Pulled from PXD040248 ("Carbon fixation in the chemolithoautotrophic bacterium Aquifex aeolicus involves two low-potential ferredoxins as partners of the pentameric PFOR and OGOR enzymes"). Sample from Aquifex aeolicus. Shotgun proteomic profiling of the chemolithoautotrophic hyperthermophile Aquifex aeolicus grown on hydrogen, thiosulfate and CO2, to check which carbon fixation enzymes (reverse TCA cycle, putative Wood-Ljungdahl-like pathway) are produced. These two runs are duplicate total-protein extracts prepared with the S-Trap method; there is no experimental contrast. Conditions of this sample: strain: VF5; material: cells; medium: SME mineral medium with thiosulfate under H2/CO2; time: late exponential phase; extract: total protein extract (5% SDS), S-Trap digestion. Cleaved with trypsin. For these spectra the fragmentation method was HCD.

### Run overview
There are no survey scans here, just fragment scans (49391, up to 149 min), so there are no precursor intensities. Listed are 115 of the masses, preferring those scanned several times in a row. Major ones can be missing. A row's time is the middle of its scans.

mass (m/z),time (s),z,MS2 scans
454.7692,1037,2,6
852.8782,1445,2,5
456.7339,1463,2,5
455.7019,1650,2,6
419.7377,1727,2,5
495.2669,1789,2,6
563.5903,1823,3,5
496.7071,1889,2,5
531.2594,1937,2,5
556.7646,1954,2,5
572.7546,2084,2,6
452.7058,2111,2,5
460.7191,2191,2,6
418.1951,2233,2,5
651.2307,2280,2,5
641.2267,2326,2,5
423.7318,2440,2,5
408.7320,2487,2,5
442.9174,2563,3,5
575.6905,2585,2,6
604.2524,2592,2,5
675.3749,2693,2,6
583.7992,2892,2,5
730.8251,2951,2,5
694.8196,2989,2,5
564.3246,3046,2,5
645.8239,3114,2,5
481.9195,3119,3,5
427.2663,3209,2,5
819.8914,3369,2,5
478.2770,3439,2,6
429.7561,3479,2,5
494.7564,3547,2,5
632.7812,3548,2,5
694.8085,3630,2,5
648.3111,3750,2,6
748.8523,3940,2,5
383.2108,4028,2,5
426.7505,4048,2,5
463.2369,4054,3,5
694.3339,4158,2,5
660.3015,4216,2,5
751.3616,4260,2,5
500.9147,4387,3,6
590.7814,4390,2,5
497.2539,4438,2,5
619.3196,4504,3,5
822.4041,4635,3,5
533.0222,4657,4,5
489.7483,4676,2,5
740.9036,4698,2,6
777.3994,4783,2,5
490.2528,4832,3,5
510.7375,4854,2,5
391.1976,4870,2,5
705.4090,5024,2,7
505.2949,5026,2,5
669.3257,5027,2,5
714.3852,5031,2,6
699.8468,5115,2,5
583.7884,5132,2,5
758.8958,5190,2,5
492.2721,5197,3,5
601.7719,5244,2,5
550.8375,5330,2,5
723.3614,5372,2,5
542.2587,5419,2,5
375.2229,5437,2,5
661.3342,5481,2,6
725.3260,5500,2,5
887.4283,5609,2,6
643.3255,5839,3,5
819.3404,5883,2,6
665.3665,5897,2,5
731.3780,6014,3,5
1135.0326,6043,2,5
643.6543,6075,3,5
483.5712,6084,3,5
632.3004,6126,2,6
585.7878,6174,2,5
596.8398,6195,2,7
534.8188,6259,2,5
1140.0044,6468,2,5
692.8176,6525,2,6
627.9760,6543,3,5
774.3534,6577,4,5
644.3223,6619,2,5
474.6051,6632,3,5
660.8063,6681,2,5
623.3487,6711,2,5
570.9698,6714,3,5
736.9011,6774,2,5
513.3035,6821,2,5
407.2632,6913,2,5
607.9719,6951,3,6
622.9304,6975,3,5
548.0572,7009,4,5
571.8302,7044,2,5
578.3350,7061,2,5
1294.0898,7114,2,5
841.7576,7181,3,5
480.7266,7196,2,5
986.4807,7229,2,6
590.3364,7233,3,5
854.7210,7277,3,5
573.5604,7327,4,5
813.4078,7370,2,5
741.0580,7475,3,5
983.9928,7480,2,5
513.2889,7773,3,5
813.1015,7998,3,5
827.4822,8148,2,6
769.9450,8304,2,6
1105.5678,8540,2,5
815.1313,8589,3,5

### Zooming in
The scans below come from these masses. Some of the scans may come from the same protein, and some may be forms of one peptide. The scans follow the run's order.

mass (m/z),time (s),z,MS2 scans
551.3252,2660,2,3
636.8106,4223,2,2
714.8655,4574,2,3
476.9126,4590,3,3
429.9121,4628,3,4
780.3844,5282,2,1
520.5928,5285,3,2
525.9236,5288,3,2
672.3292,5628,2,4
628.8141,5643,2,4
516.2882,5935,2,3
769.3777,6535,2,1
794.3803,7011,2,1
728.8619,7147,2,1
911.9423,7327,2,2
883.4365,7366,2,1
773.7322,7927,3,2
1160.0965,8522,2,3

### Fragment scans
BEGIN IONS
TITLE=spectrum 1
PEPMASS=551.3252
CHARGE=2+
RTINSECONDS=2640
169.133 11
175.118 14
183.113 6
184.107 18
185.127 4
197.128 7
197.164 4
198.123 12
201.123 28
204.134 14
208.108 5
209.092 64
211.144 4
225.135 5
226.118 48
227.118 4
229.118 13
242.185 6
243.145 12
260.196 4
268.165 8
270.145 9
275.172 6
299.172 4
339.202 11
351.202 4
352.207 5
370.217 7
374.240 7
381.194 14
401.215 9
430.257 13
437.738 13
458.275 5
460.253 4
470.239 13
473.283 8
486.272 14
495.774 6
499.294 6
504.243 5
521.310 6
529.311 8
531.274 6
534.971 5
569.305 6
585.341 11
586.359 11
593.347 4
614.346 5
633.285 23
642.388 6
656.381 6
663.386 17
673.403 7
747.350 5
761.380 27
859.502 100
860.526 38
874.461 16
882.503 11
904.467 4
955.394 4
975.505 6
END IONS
Proposed peptide: NKPVAAFVAGK - secure, 99%
Assigned peaks:
ion	m/z
y2	204.13
y3	275.17
y4	374.24
y5	521.31
y7	663.39
y9	859.50
y9++	430.26
b2	243.15
b2-H2O	225.14
b2-NH3	226.12
internal PVA	268.17
internal PVAA	339.20
internal PVAAF	486.27
internal PVAAFV	585.34

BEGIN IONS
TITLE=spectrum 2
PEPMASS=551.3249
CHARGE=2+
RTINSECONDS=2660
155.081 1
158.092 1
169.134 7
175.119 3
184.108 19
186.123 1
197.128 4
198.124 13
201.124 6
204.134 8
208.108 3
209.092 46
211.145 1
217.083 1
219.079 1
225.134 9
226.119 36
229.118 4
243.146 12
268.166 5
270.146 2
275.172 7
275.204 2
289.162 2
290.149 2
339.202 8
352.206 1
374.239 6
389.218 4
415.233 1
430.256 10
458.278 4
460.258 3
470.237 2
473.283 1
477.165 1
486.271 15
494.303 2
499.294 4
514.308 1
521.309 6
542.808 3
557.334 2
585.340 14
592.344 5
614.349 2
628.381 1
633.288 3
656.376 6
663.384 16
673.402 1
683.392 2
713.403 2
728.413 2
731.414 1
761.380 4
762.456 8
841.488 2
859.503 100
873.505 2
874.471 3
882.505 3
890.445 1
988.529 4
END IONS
The same precursor as scan 1 and at about the same time. The peaks in common include that scan's b2, y2, y3, y4, y5, y7, y9 and y9++.
Proposed peptide: NKPVAAFVAGK - secure, 99%
Assigned peaks:
ion	m/z
y2	204.13
y3	275.17
y4	374.24
y5	521.31
y6	592.34
y7	663.38
y8	762.46
y9	859.50
y9++	430.26
y10++	494.30
b2	243.15
b7	728.41
y2-H2O	186.12
b2-H2O	225.13
b2-NH3	226.12
precursor-NH3++	542.81
internal PV-CO	169.13
internal PV	197.13
internal PVA	268.17
internal AAF	290.15
internal PVAA	339.20
internal VAAF	389.22
internal PVAAF	486.27
internal PVAAFV	585.34

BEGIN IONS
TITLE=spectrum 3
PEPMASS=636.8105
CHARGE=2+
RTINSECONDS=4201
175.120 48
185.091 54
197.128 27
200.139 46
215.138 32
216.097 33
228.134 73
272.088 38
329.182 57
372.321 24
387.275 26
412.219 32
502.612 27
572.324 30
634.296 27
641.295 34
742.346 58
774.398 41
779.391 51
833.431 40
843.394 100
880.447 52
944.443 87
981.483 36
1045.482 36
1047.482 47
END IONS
Proposed peptide: GGLTTTTAEM[Oxidation]FK - probable, 90%
Assigned peaks:
ion	m/z
y5	641.30
y6	742.35
y7	843.39
y8	944.44
y9	1045.48
b3	228.13
b4	329.18
y7-CH4SO	779.39
y9-CH4SO	981.48
b5-H2O	412.22
a3	200.14
internal LT-H2O	197.13
internal LT	215.14

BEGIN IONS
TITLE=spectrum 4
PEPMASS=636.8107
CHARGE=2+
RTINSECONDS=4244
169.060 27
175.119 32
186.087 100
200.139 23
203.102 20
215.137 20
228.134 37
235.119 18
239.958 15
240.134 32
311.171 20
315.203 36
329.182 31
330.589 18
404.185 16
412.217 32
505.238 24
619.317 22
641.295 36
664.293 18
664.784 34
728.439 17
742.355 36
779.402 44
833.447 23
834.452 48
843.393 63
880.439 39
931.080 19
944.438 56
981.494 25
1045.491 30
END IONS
The same precursor as scan 3. Shared peaks include that scan's b3, b4, y5, y6, y7, y8 and y9.
Proposed peptide: GGLTTTTAEM[Oxidation]FK - probable, 90%
Assigned peaks:
ion	m/z
y5	641.30
y6	742.36
y7	843.39
y8	944.44
y9	1045.49
b3	228.13
b4	329.18
y8-CH4SO	880.44
y9-CH4SO	981.49
b4-H2O	311.17
b5-H2O	412.22
a3	200.14

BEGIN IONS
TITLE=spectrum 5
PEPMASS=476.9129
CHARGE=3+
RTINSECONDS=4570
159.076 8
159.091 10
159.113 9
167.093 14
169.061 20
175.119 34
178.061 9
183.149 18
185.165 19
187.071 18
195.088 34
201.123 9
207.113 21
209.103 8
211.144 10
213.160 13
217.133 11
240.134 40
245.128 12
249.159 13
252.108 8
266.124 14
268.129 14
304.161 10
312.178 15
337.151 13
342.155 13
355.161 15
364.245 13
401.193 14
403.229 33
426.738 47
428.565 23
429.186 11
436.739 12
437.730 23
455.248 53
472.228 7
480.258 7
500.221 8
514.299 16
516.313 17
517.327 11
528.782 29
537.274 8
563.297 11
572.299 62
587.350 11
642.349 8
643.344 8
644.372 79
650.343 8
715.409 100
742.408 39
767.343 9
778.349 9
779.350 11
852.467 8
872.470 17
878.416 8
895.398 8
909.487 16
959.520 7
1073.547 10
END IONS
Proposed peptide: EGVSFGHAGAIVER - secure, 99%
Assigned peaks:
ion	m/z
y1	175.12
y2	304.16
y3	403.23
y4	516.31
y5	587.35
y6	644.37
y7	715.41
y8	852.47
y8++	426.74
y9	909.49
y9++	455.25
y10++	528.78
y11++	572.30
y13++	650.34
b2	187.07
b2-H2O	169.06
b3-H2O	268.13
b4-H2O	355.16
b8-H2O	767.34
b10-H2O	895.40
a2	159.08
internal GH-CO	167.09
internal IV-CO	185.17
internal GH	195.09
internal HA	209.10
internal IV	213.16
internal GHA	266.12
internal FGH	342.16
internal SFGH	429.19

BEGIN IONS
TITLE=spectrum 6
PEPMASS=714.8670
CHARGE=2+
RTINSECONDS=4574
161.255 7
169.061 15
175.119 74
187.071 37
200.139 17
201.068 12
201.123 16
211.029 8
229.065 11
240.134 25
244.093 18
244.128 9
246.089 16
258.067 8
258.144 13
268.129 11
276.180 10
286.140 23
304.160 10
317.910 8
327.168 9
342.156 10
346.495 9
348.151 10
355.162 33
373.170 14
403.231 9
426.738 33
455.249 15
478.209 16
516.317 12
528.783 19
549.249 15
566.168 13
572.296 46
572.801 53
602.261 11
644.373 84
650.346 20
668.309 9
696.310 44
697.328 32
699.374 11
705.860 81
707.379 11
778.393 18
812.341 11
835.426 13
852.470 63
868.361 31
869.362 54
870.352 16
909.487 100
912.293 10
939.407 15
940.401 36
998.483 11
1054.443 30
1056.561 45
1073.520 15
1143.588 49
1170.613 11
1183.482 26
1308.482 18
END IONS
Same neutral mass as scan 5, at another charge and at about the same time. Recurring here: that scan's y6, y8, y8++, y9, y9++, y10++, y11++ and y13++.
Proposed peptide: EGVSFGHAGAIVER - secure, 99%
Assigned peaks:
ion	m/z
y1	175.12
y2	304.16
y3	403.23
y4	516.32
y6	644.37
y8	852.47
y8++	426.74
y9	909.49
y9++	455.25
y10	1056.56
y10++	528.78
y11	1143.59
y11++	572.30
y13++	650.35
b2	187.07
b3	286.14
b4	373.17
b2-H2O	169.06
b3-H2O	268.13
b4-H2O	355.16
b7-H2O	696.31
a3	258.14
precursor-H2O++	705.86
internal GVS	244.13
internal FGH	342.16
y11++ M+1	572.80

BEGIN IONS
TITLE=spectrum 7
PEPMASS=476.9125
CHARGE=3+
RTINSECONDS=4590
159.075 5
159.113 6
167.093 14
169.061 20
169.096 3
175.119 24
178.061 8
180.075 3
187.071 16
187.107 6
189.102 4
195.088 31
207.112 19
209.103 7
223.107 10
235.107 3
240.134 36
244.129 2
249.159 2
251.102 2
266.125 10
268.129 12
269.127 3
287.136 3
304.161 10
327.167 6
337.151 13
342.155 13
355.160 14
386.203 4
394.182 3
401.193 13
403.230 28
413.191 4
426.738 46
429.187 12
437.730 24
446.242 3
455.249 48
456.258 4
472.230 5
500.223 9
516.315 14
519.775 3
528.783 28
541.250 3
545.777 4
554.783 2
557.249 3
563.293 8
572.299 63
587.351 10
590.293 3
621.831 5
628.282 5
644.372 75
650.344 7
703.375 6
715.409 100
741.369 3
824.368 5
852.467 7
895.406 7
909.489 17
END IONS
Same precursor as scan 5 and at about the same time. Recurring here: scan 5's y7, y8, y8++, y9, y9++, y10++, y11++ and y13++.
Proposed peptide: EGVSFGHAGAIVER - secure, 99%
Assigned peaks:
ion	m/z
y1	175.12
y2	304.16
y3	403.23
y4	516.32
y5	587.35
y6	644.37
y7	715.41
y8	852.47
y8++	426.74
y9	909.49
y9++	455.25
y10++	528.78
y11++	572.30
y12++	621.83
y13++	650.34
b2	187.07
b12++	563.29
y2-NH3	287.14
y3-NH3	386.20
y9-H2O++	446.24
y10-H2O++	519.78
b2-H2O	169.06
b3-H2O	268.13
b4-H2O	355.16
b9-H2O	824.37
b10-H2O	895.41
a2	159.08
internal VS-CO	159.11
internal GH-CO	167.09
internal VS-H2O	169.10
internal VS	187.11
internal GH	195.09
internal SF-CO	207.11
internal HA	209.10
internal SF	235.11
internal GVS	244.13
internal GHA	266.13
internal FGH	342.16
internal FGHA	413.19
internal SFGH	429.19

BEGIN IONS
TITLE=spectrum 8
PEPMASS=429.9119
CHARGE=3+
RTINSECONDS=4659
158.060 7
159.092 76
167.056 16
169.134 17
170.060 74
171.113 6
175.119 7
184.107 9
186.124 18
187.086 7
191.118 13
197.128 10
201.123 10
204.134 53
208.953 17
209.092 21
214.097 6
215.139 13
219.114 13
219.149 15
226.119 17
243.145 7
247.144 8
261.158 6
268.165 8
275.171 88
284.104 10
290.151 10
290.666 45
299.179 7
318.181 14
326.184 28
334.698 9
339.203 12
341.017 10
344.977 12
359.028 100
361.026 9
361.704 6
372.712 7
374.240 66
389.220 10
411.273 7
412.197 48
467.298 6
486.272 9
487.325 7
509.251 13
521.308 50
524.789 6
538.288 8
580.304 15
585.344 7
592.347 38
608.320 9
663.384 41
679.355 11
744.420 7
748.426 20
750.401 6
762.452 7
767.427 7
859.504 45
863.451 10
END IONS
Compared with scan 1, this peptide measures about 186.08 Da heavier. The peaks in common include scan 1's y2, y3, y4, y5, y7 and y9.
Proposed peptide: WNKPVAAFVAGK - secure, 99%
Assigned peaks:
ion	m/z
y2	204.13
y3	275.17
y4	374.24
y5	521.31
y5++	261.16
y6	592.35
y7	663.38
y8	762.45
y9	859.50
b7	767.43
y2-H2O	186.12
b2-NH3	284.10
b3-NH3	412.20
b4-NH3	509.25
b5-NH3	608.32
b6-NH3	679.36
b7-NH3	750.40
internal PV-CO	169.13
internal VA	171.11
internal AF-CO	191.12
internal PV	197.13
internal AF	219.11
internal FV-CO	219.15
internal NK	243.15
internal FV	247.14
internal PVA	268.17
internal AAF	290.15
internal AFV	318.18
internal PVAA	339.20
internal VAAF	389.22
internal PVAAF	486.27
internal PVAAFV	585.34
immonium W	159.09

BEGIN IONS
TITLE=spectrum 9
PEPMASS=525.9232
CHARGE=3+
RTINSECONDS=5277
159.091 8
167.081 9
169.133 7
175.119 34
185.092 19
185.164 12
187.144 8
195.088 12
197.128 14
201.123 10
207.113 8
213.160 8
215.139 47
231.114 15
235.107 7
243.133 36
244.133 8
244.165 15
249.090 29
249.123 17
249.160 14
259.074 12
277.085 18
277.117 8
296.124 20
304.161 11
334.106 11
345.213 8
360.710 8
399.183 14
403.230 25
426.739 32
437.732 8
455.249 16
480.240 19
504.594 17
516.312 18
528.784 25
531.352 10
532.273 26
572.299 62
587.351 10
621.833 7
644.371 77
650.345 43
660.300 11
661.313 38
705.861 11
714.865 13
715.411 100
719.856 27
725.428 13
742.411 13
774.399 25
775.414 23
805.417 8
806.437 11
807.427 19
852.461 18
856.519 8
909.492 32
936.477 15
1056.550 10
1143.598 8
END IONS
Relative to scan 6, this peptide measures about 147.03 Da heavier. Shared peaks include that scan's y8++, y9, y9++, y10, y10++, y11, y11++ and y13++. Shifted by that mass: that scan's b2 to 334.11 (b3 here).
Proposed peptide: M[Oxidation]EGVSFGHAGAIVER - secure, 99%
Assigned peaks:
ion	m/z
y1	175.12
y2	304.16
y3	403.23
y4	516.31
y5	587.35
y6	644.37
y7	715.41
y8	852.46
y8++	426.74
y9	909.49
y9++	455.25
y10	1056.55
y10++	528.78
y11	1143.60
y11++	572.30
y12++	621.83
y13++	650.35
y14++	714.87
b2	277.09
b3	334.11
y14-H2O++	705.86
b2-H2O	259.07
b7-CH4SO	660.30
a2	249.09
precursor-CH4SO+++	504.59
internal IV-CO	185.16
internal GH	195.09
internal SF-CO	207.11
internal IV	213.16
internal SF	235.11

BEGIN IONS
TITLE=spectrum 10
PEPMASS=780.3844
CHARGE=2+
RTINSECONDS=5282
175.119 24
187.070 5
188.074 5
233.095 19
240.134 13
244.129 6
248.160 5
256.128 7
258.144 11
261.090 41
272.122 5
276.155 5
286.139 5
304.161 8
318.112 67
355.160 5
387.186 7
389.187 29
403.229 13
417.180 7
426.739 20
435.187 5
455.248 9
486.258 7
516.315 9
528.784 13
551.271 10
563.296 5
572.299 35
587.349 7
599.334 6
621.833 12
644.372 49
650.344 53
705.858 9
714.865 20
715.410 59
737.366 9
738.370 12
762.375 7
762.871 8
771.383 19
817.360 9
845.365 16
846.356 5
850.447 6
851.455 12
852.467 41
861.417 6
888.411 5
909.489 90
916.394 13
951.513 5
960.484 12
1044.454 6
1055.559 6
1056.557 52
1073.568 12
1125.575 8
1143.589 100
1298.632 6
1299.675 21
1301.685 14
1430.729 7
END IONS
Relative to scan 9, the neutral mass is about 15.99 Da lighter. Shared peaks include that scan's y9++, y10, y10++, y11, y11++, y12++, y13++ and y14++. Shifted by that mass: scan 9's b2 to 261.09, b3 to 318.11.
Proposed peptide: MEGVSFGHAGAIVER - secure, 99%
Assigned peaks:
ion	m/z
y1	175.12
y2	304.16
y3	403.23
y4	516.32
y5	587.35
y6	644.37
y7	715.41
y8	852.47
y8++	426.74
y9	909.49
y9++	455.25
y10	1056.56
y10++	528.78
y11	1143.59
y11++	572.30
y12++	621.83
y13	1299.68
y13++	650.34
y14++	714.87
b2	261.09
b3	318.11
b4	417.18
b8	845.37
b9	916.39
b11	1044.45
y11-H2O	1125.58
y11-H2O++	563.30
y14-H2O++	705.86
a2	233.10
a4	389.19
a8	817.36
precursor-H2O++	771.38
internal EG	187.07
internal GVS	244.13
internal EGV	286.14
Looks chimeric with: KEEVIVEEVVEEK [z=2] - b2 258.14, y2 276.16, b3 387.19, b4 486.26, y7 861.42, y8 960.48, b9 1055.56, y9 1073.57, y11 1301.69, y12 1430.73

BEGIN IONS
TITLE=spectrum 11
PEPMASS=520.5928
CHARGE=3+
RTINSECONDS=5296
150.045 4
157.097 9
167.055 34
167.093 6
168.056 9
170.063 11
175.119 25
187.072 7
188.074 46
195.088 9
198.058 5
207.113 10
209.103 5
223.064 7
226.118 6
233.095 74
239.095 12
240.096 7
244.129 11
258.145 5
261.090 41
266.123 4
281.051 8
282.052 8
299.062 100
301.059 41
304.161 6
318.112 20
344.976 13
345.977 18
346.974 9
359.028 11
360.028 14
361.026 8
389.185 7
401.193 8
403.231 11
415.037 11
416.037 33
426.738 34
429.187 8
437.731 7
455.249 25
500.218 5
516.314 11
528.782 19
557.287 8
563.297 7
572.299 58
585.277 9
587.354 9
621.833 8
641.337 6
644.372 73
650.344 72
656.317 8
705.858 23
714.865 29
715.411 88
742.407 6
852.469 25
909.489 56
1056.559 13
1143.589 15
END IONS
Same neutral mass as scan 10, at another charge and at about the same time. The peaks in common include that scan's y9++, y10, y10++, y11, y11++, y12++, y13++ and y14++.
Proposed peptide: MEGVSFGHAGAIVER - secure, 99%
Assigned peaks:
ion	m/z
y1	175.12
y2	304.16
y3	403.23
y4	516.31
y5	587.35
y6	644.37
y7	715.41
y8	852.47
y8++	426.74
y9	909.49
y9++	455.25
y10	1056.56
y10++	528.78
y11	1143.59
y11++	572.30
y12++	621.83
y13++	650.34
y14++	714.87
b2	261.09
b3	318.11
y11-H2O++	563.30
y13-H2O++	641.34
y14-H2O++	705.86
a2	233.10
internal GV	157.10
internal GH-CO	167.09
internal EG	187.07
internal GH	195.09
internal HA	209.10
internal GVS-H2O	226.12
internal GVS	244.13
internal GHA	266.12
internal SFGH	429.19

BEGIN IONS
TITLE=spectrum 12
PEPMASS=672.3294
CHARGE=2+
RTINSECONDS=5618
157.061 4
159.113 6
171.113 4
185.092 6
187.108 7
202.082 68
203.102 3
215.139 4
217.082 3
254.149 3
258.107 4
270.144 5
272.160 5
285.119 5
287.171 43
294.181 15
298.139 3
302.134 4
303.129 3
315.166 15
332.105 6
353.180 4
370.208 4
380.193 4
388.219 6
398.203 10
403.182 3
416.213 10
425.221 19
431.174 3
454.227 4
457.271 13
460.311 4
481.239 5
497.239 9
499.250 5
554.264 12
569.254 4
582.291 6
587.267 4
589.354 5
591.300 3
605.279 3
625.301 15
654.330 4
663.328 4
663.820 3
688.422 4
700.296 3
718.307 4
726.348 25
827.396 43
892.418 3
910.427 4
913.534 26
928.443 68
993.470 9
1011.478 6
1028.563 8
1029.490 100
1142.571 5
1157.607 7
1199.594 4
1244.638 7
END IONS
Proposed peptide: SGGLTTTTAEMFK - secure, 99%
Assigned peaks:
ion	m/z
y2	294.18
y3	425.22
y4	554.26
y5	625.30
y6	726.35
y7	827.40
y8	928.44
y9	1029.49
y10	1142.57
y11	1199.59
b3	202.08
b4	315.17
b5	416.21
y8-H2O	910.43
y9-H2O	1011.48
y11-H2O++	591.30
b5-H2O	398.20
b6-H2O	499.25
a4	287.17
a5	388.22
precursor-H2O++	663.33
precursor-NH3++	663.82
internal GL	171.11
internal TT-H2O	185.09
internal TT	203.10
internal LT	215.14
internal GLT-H2O	254.15
internal GLT	272.16
internal TAE	302.13
internal TTAE	403.18

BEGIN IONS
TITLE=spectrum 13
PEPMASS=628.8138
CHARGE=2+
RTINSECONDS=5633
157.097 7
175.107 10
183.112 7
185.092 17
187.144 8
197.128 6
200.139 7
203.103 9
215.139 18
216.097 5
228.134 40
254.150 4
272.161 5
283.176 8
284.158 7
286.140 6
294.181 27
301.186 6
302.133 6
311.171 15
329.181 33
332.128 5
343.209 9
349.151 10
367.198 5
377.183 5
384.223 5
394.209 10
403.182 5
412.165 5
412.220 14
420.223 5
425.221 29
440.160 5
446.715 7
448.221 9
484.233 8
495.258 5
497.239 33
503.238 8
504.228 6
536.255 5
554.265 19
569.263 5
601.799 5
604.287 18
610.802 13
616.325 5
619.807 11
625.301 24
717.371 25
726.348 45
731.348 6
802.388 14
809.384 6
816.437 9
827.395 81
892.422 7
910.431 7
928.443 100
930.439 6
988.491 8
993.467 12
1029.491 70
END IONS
Relative to scan 3, this peptide measures about 15.99 Da lighter. Shared peaks include scan 3's b3 and b4. Shifted by that mass: scan 3's y5 to 625.30, y6 to 726.35, y7 to 827.40, y8 to 928.44, y9 to 1029.49.
Proposed peptide: GGLTTTTAEMFK - secure, 99%
Assigned peaks:
ion	m/z
y2	294.18
y3	425.22
y4	554.27
y5	625.30
y6	726.35
y7	827.40
y8	928.44
y9	1029.49
b3	228.13
b4	329.18
y4-H2O	536.26
y7-H2O	809.38
y8-H2O	910.43
b4-H2O	311.17
b5-H2O	412.22
a3	200.14
a4	301.19
precursor-H2O++	619.81
internal TT-CO	175.11
internal TT-H2O	185.09
internal LT-CO	187.14
internal LT-H2O	197.13
internal TT	203.10
internal LT	215.14
internal GLT-H2O	254.15
internal GLT	272.16
internal TAE	302.13
internal AEM	332.13
internal TTAE	403.18

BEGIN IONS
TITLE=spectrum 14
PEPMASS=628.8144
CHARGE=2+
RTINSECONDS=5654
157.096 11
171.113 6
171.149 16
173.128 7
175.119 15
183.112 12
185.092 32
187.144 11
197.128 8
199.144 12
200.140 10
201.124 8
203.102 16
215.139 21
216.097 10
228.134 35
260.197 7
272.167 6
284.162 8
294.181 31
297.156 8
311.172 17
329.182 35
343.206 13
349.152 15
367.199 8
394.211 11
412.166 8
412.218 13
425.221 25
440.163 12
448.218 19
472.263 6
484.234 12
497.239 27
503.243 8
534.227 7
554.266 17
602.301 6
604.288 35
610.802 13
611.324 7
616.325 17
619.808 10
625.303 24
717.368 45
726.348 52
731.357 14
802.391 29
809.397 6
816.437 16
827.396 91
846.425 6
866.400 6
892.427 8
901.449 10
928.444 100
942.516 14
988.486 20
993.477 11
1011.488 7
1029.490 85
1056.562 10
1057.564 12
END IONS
The same precursor as scan 13 and at about the same time. Shared peaks include scan 13's y2, y3, y4, y5, y6, y7, y8 and y9.
Proposed peptide: GGLTTTTAEMFK - secure, 99%
Assigned peaks:
ion	m/z
y2	294.18
y3	425.22
y4	554.27
y5	625.30
y6	726.35
y7	827.40
y8	928.44
y9	1029.49
b3	228.13
b4	329.18
y9-H2O	1011.49
b4-H2O	311.17
b5-H2O	412.22
a3	200.14
precursor-H2O++	619.81
internal GL	171.11
internal TT-H2O	185.09
internal LT-CO	187.14
internal LT-H2O	197.13
internal TT	203.10
internal LT	215.14

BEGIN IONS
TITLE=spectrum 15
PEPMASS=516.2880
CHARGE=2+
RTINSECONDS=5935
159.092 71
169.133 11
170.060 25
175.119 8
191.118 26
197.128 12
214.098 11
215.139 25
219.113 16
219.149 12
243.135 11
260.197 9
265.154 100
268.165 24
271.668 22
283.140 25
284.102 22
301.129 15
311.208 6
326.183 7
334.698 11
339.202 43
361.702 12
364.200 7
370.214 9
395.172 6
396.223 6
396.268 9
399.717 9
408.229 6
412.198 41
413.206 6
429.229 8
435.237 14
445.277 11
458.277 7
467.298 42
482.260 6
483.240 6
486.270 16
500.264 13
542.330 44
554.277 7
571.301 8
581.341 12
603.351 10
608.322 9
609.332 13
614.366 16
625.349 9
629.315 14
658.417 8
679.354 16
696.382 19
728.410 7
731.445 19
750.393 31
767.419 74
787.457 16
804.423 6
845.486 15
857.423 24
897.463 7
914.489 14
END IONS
Against scan 8, this peptide measures about 256.15 Da lighter. The peaks in common include that scan's b7. Shifted by that mass: that scan's y5 to 265.15 (y2 here), y9 to 603.35 (y6 here).
Proposed peptide: WNKPVAAFV - secure, 99%
Assigned peaks:
ion	m/z
y2	265.15
y6	603.35
y7	731.45
y8	845.49
b2	301.13
b5	625.35
b6	696.38
b7	767.42
b8	914.49
b2-NH3	284.10
b3-NH3	412.20
b5-NH3	608.32
b6-NH3	679.35
b7-NH3	750.39
b8-NH3	897.46
internal PV-CO	169.13
internal AF-CO	191.12
internal PV	197.13
internal AF	219.11
internal PVA	268.17
internal PVAA	339.20
internal PVAAF	486.27
immonium W	159.09

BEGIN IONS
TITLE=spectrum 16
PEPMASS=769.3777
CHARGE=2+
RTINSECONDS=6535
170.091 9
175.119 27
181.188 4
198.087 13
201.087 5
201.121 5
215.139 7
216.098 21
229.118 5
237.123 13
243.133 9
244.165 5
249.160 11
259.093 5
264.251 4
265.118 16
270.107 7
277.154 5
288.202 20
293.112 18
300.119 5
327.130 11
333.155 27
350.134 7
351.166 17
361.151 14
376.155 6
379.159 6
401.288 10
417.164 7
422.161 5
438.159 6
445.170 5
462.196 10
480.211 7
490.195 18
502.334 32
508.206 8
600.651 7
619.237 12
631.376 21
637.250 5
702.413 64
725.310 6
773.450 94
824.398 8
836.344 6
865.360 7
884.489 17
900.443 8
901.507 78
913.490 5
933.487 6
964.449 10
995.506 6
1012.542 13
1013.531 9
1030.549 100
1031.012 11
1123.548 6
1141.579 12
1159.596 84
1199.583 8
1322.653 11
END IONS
Proposed peptide: GGTYEEQAAETILR - secure, 99%
Assigned peaks:
ion	m/z
y1	175.12
y2	288.20
y3	401.29
y4	502.33
y5	631.38
y6	702.41
y7	773.45
y8	901.51
y9	1030.55
y10	1159.60
y11	1322.65
b3	216.10
b4	379.16
b5	508.21
b6	637.25
b8	836.34
y8-NH3	884.49
y9-H2O	1012.54
y9-NH3	1013.53
y10-H2O	1141.58
b3-H2O	198.09
b4-H2O	361.15
b5-H2O	490.20
b6-H2O	619.24
a4	351.17
a5	480.21
internal AE	201.09
internal TI	215.14
internal TY-CO	237.12
internal EE	259.09
internal TY	265.12
internal YE	293.11

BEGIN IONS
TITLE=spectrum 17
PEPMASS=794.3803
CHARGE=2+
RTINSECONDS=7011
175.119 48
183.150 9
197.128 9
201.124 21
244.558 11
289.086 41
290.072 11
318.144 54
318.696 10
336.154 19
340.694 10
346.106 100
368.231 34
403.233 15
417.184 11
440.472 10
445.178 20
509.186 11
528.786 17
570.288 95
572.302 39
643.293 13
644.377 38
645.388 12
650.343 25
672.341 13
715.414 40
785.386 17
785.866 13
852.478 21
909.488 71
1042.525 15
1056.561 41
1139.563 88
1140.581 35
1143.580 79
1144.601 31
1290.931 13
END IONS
Relative to scan 11, this peptide measures about 27.99 Da heavier. Recurring here: scan 11's y7, y8, y9, y10, y10++, y11, y11++ and y13++. Moved by the same mass: that scan's b2 to 289.09, b3 to 346.11.
Proposed peptide: [Formyl]-MEGVSFGHAGAIVER - probable, 85%; another sequence or form - outside chance, 15%
Assigned peaks:
ion	m/z
y1	175.12
y3	403.23
y6	644.38
y7	715.41
y8	852.48
y9	909.49
y10	1056.56
y10++	528.79
y11	1143.58
y11++	572.30
y13++	650.34
b2	289.09
b3	346.11
b4	445.18
a4	417.18
precursor-H2O++	785.39
precursor-NH3++	785.87

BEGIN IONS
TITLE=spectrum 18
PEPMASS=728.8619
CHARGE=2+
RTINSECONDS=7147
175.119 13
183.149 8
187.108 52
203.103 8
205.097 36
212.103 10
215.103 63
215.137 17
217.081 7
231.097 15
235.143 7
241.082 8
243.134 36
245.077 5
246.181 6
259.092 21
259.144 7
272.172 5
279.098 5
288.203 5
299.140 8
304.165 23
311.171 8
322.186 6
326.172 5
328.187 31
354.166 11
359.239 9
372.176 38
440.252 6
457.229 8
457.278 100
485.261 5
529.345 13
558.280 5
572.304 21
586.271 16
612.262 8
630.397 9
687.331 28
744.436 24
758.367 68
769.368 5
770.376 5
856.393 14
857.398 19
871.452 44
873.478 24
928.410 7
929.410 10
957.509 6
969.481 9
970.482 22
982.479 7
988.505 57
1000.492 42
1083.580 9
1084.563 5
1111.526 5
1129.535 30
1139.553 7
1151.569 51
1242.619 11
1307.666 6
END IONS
Proposed peptide: DVLEEIADDPNVK - secure, 99%
Assigned peaks:
ion	m/z
y2	246.18
y4	457.28
y5	572.30
y6	687.33
y7	758.37
y8	871.45
y9	1000.49
y10	1129.54
y11	1242.62
b2	215.10
b3	328.19
b4	457.23
b5	586.27
y4-NH3	440.25
y9-H2O	982.48
y10-H2O	1111.53
a2	187.11
a5	558.28
internal PN	212.10
internal LE-CO	215.14
internal EE-CO	231.10
internal EE-H2O	241.08
internal LE	243.13
internal EE	259.09
internal PNV	311.17
internal LEE-H2O	354.17
internal LEE	372.18
internal LEEI	485.26

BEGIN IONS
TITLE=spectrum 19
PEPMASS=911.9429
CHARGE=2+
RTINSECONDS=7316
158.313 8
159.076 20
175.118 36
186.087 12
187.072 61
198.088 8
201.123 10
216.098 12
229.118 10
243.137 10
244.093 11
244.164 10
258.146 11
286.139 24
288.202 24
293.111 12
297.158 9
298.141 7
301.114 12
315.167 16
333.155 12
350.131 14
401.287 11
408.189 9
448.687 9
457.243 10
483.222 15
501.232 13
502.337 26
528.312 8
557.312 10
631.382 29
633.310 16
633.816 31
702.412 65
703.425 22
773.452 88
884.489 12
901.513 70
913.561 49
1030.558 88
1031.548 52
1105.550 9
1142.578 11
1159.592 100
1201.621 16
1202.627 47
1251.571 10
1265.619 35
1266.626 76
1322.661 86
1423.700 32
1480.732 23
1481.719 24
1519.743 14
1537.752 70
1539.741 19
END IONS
Against scan 16, the neutral mass is about 285.13 Da heavier. Recurring here: that scan's y4, y5, y6, y7, y8, y9, y10 and y11. Moved by the same mass: scan 16's b3 to 501.23 (b6 here).
Proposed peptide: GEVGGTYEEQAAETILR - secure, 99%
Assigned peaks:
ion	m/z
y1	175.12
y2	288.20
y3	401.29
y4	502.34
y5	631.38
y6	702.41
y7	773.45
y8	901.51
y9	1030.56
y10	1159.59
y11	1322.66
y12	1423.70
y13	1480.73
y14	1537.75
b2	187.07
b3	286.14
b6	501.23
y8-NH3	884.49
y10-NH3	1142.58
y14-H2O	1519.74
b6-H2O	483.22
a2	159.08
a3	258.15
internal GGT-H2O	198.09
internal EV-CO	201.12
internal GGT	216.10
internal EV	229.12
internal YE	293.11
internal VGGT	315.17

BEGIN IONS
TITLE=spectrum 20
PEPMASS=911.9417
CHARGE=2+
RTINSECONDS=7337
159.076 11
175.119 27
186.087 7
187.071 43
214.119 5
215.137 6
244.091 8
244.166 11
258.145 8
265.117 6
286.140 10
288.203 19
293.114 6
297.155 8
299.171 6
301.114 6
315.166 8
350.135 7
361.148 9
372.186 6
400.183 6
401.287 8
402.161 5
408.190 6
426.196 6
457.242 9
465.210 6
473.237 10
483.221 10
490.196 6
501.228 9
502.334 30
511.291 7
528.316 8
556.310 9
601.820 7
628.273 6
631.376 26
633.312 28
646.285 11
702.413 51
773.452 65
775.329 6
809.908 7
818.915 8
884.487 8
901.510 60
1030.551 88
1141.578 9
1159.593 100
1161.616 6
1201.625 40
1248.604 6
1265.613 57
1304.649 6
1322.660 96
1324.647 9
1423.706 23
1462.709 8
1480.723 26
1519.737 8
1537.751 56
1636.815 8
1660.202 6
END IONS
Same precursor as scan 19 and at about the same time. Recurring here: that scan's y7, y8, y9, y10, y11, y12, y13 and y14.
Proposed peptide: GEVGGTYEEQAAETILR - secure, 99%
Assigned peaks:
ion	m/z
y1	175.12
y2	288.20
y3	401.29
y4	502.33
y5	631.38
y6	702.41
y7	773.45
y8	901.51
y9	1030.55
y10	1159.59
y11	1322.66
y12	1423.71
y13	1480.72
y14	1537.75
y15	1636.82
y15++	818.92
b2	187.07
b3	286.14
b5	400.18
b6	501.23
y8-NH3	884.49
y10-H2O	1141.58
y11-H2O	1304.65
y13-H2O	1462.71
y14-H2O	1519.74
y15-H2O++	809.91
b6-H2O	483.22
b7-H2O	646.29
b8-H2O	775.33
a2	159.08
a3	258.15
a5	372.19
a6	473.24
internal VGG	214.12
internal TI	215.14
internal TY	265.12
internal YE	293.11
internal VGGT	315.17

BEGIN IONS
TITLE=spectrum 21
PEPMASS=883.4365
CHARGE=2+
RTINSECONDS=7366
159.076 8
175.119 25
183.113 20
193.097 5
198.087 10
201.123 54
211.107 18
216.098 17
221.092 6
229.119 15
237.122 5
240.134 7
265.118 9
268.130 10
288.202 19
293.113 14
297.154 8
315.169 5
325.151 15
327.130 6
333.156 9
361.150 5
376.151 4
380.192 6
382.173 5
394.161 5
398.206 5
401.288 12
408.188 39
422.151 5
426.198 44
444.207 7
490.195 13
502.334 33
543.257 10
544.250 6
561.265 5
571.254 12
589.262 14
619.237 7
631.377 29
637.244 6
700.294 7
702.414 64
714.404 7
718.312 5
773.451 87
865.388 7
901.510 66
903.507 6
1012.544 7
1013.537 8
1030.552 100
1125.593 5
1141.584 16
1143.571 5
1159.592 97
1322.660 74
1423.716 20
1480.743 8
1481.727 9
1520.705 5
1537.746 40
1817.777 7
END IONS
Against scan 20, the neutral mass is about 57.01 Da lighter. Recurring here: that scan's y6, y7, y8, y9, y10, y11, y12 and y14. Moved by the same mass: that scan's b6 to 444.21 (b5 here).
Proposed peptide: EVGGTYEEQAAETILR - secure, 99%
Assigned peaks:
ion	m/z
y1	175.12
y2	288.20
y3	401.29
y4	502.33
y5	631.38
y6	702.41
y7	773.45
y8	901.51
y9	1030.55
y10	1159.59
y11	1322.66
y12	1423.72
y14	1537.75
b2	229.12
b5	444.21
y9-H2O	1012.54
y9-NH3	1013.54
y10-H2O	1141.58
y14-NH3	1520.71
b2-H2O	211.11
b3-H2O	268.13
b4-H2O	325.15
b5-H2O	426.20
b6-H2O	589.26
b7-H2O	718.31
a2	201.12
internal GT	159.08
internal GGT-H2O	198.09
internal GGT	216.10
internal TY-CO	237.12
internal TY	265.12
internal YE	293.11
internal VGGT	315.17
internal TYE-H2O	376.15
internal TYE	394.16

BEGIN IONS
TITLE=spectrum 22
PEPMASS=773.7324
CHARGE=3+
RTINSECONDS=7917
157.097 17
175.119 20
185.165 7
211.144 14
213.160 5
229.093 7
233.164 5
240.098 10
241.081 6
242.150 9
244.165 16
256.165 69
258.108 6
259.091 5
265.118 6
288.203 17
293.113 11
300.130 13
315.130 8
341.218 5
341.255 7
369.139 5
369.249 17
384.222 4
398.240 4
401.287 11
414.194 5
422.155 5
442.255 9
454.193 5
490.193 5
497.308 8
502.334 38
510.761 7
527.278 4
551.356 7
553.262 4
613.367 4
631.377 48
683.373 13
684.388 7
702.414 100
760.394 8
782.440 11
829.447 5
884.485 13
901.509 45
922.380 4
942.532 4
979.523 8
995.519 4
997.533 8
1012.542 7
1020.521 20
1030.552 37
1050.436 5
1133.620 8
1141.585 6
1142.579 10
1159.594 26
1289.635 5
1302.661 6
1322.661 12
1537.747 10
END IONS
Against scan 19, this peptide measures about 496.30 Da heavier. Recurring here: scan 19's y4, y5, y6, y8, y9, y10, y11 and y14. Shifted by that mass: scan 19's b2 to 683.37 (b7 here), b3 to 782.44 (b8 here), b6 to 997.53 (b11 here).
Proposed peptide: GVVIQGEVGGTYEEQAAETILR - secure, 99%
Assigned peaks:
ion	m/z
y1	175.12
y2	288.20
y3	401.29
y4	502.33
y5	631.38
y6	702.41
y8	901.51
y9	1030.55
y10	1159.59
y11	1322.66
y14	1537.75
b2	157.10
b3	256.17
b4	369.25
b5	497.31
b7	683.37
b8	782.44
b11	997.53
b13	1289.64
y5-H2O	613.37
y8-NH3	884.49
y8-H2O++	442.26
y9-H2O	1012.54
y10-H2O	1141.59
b11-H2O	979.52
b12-H2O	1142.58
a4	341.26
internal VI-CO	185.17
internal VI	213.16
internal EQ-H2O	240.10
internal EE-H2O	241.08
internal IQ	242.15
internal EQ	258.11
internal EE	259.09
internal TY	265.12
internal YE	293.11
internal QGE	315.13
internal VIQ	341.22
internal VIQG	398.24
internal YEE	422.16
Looks chimeric with: LFDKPDLINEDPYGEGWIAK [z=3] - y7 760.39, b7 829.45, b8 942.53, y9 1020.52

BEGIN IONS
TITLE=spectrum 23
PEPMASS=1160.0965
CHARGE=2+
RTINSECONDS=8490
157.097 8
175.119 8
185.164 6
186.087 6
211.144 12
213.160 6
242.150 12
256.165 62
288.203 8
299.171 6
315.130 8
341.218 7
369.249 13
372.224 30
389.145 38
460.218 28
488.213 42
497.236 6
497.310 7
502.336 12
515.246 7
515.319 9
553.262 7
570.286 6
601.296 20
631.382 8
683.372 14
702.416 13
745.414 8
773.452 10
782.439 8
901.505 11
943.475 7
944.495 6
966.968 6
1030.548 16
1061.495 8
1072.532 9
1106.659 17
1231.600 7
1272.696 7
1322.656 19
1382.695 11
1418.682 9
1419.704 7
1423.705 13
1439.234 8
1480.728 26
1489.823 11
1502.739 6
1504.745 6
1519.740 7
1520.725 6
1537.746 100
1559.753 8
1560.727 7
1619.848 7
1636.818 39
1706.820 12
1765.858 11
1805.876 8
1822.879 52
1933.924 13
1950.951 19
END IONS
The same neutral mass as scan 22, at another charge, but 10 min later. The peaks in common include scan 22's y2, y4, y5, y6, y8, y9, y11 and y14.
Proposed peptide: GVVIQGEVGGTYEEQAAETILR - secure, 99%
Assigned peaks:
ion	m/z
y1	175.12
y2	288.20
y4	502.34
y5	631.38
y6	702.42
y7	773.45
y8	901.51
y9	1030.55
y11	1322.66
y12	1423.71
y13	1480.73
y14	1537.75
y15	1636.82
y16	1765.86
y17	1822.88
y18	1950.95
b2	157.10
b3	256.17
b4	369.25
b5	497.31
b7	683.37
b8	782.44
b14	1418.68
y14-H2O	1519.74
y14-NH3	1520.73
y18-NH3	1933.92
y18-H2O++	966.97
internal VI-CO	185.16
internal QG	186.09
internal VI	213.16
internal IQ	242.15
internal IQG	299.17
internal QGE	315.13
internal VIQ	341.22

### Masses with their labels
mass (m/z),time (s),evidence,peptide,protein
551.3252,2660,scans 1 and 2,NKPVAAFVAGK,sucD1
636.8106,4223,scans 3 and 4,GGLTTTTAEM[Oxidation]FK,sucD1
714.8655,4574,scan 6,EGVSFGHAGAIVER,sucD1
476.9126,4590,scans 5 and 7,EGVSFGHAGAIVER,sucD1
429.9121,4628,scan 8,WNKPVAAFVAGK,sucD1
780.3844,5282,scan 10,MEGVSFGHAGAIVER,sucD1
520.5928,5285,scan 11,MEGVSFGHAGAIVER,sucD1
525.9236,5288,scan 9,M[Oxidation]EGVSFGHAGAIVER,sucD1
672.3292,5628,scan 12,SGGLTTTTAEMFK,sucD1
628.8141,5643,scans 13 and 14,GGLTTTTAEMFK,sucD1
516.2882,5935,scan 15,WNKPVAAFV,sucD1
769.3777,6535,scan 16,GGTYEEQAAETILR,sucD1
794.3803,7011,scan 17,[Formyl]-MEGVSFGHAGAIVER,sucD1
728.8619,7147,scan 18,DVLEEIADDPNVK,sucD1
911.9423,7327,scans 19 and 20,GEVGGTYEEQAAETILR,sucD1
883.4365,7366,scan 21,EVGGTYEEQAAETILR,sucD1
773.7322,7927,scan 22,GVVIQGEVGGTYEEQAAETILR,sucD1
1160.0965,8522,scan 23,GVVIQGEVGGTYEEQAAETILR,sucD1

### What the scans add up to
- Scans 1, 2, 3, 4, 5, 6, 7, 8, 9, 10, 11, 12, 13, 14, 15, 16, 17, 18, 19, 20, 21, 22 and 23: 12 peptides of Succinyl-CoA ligase alpha subunit (sucD1, O67729). These scans cover residues 190-202, 226-260, 267-278 and 283-297 of its 368 residues.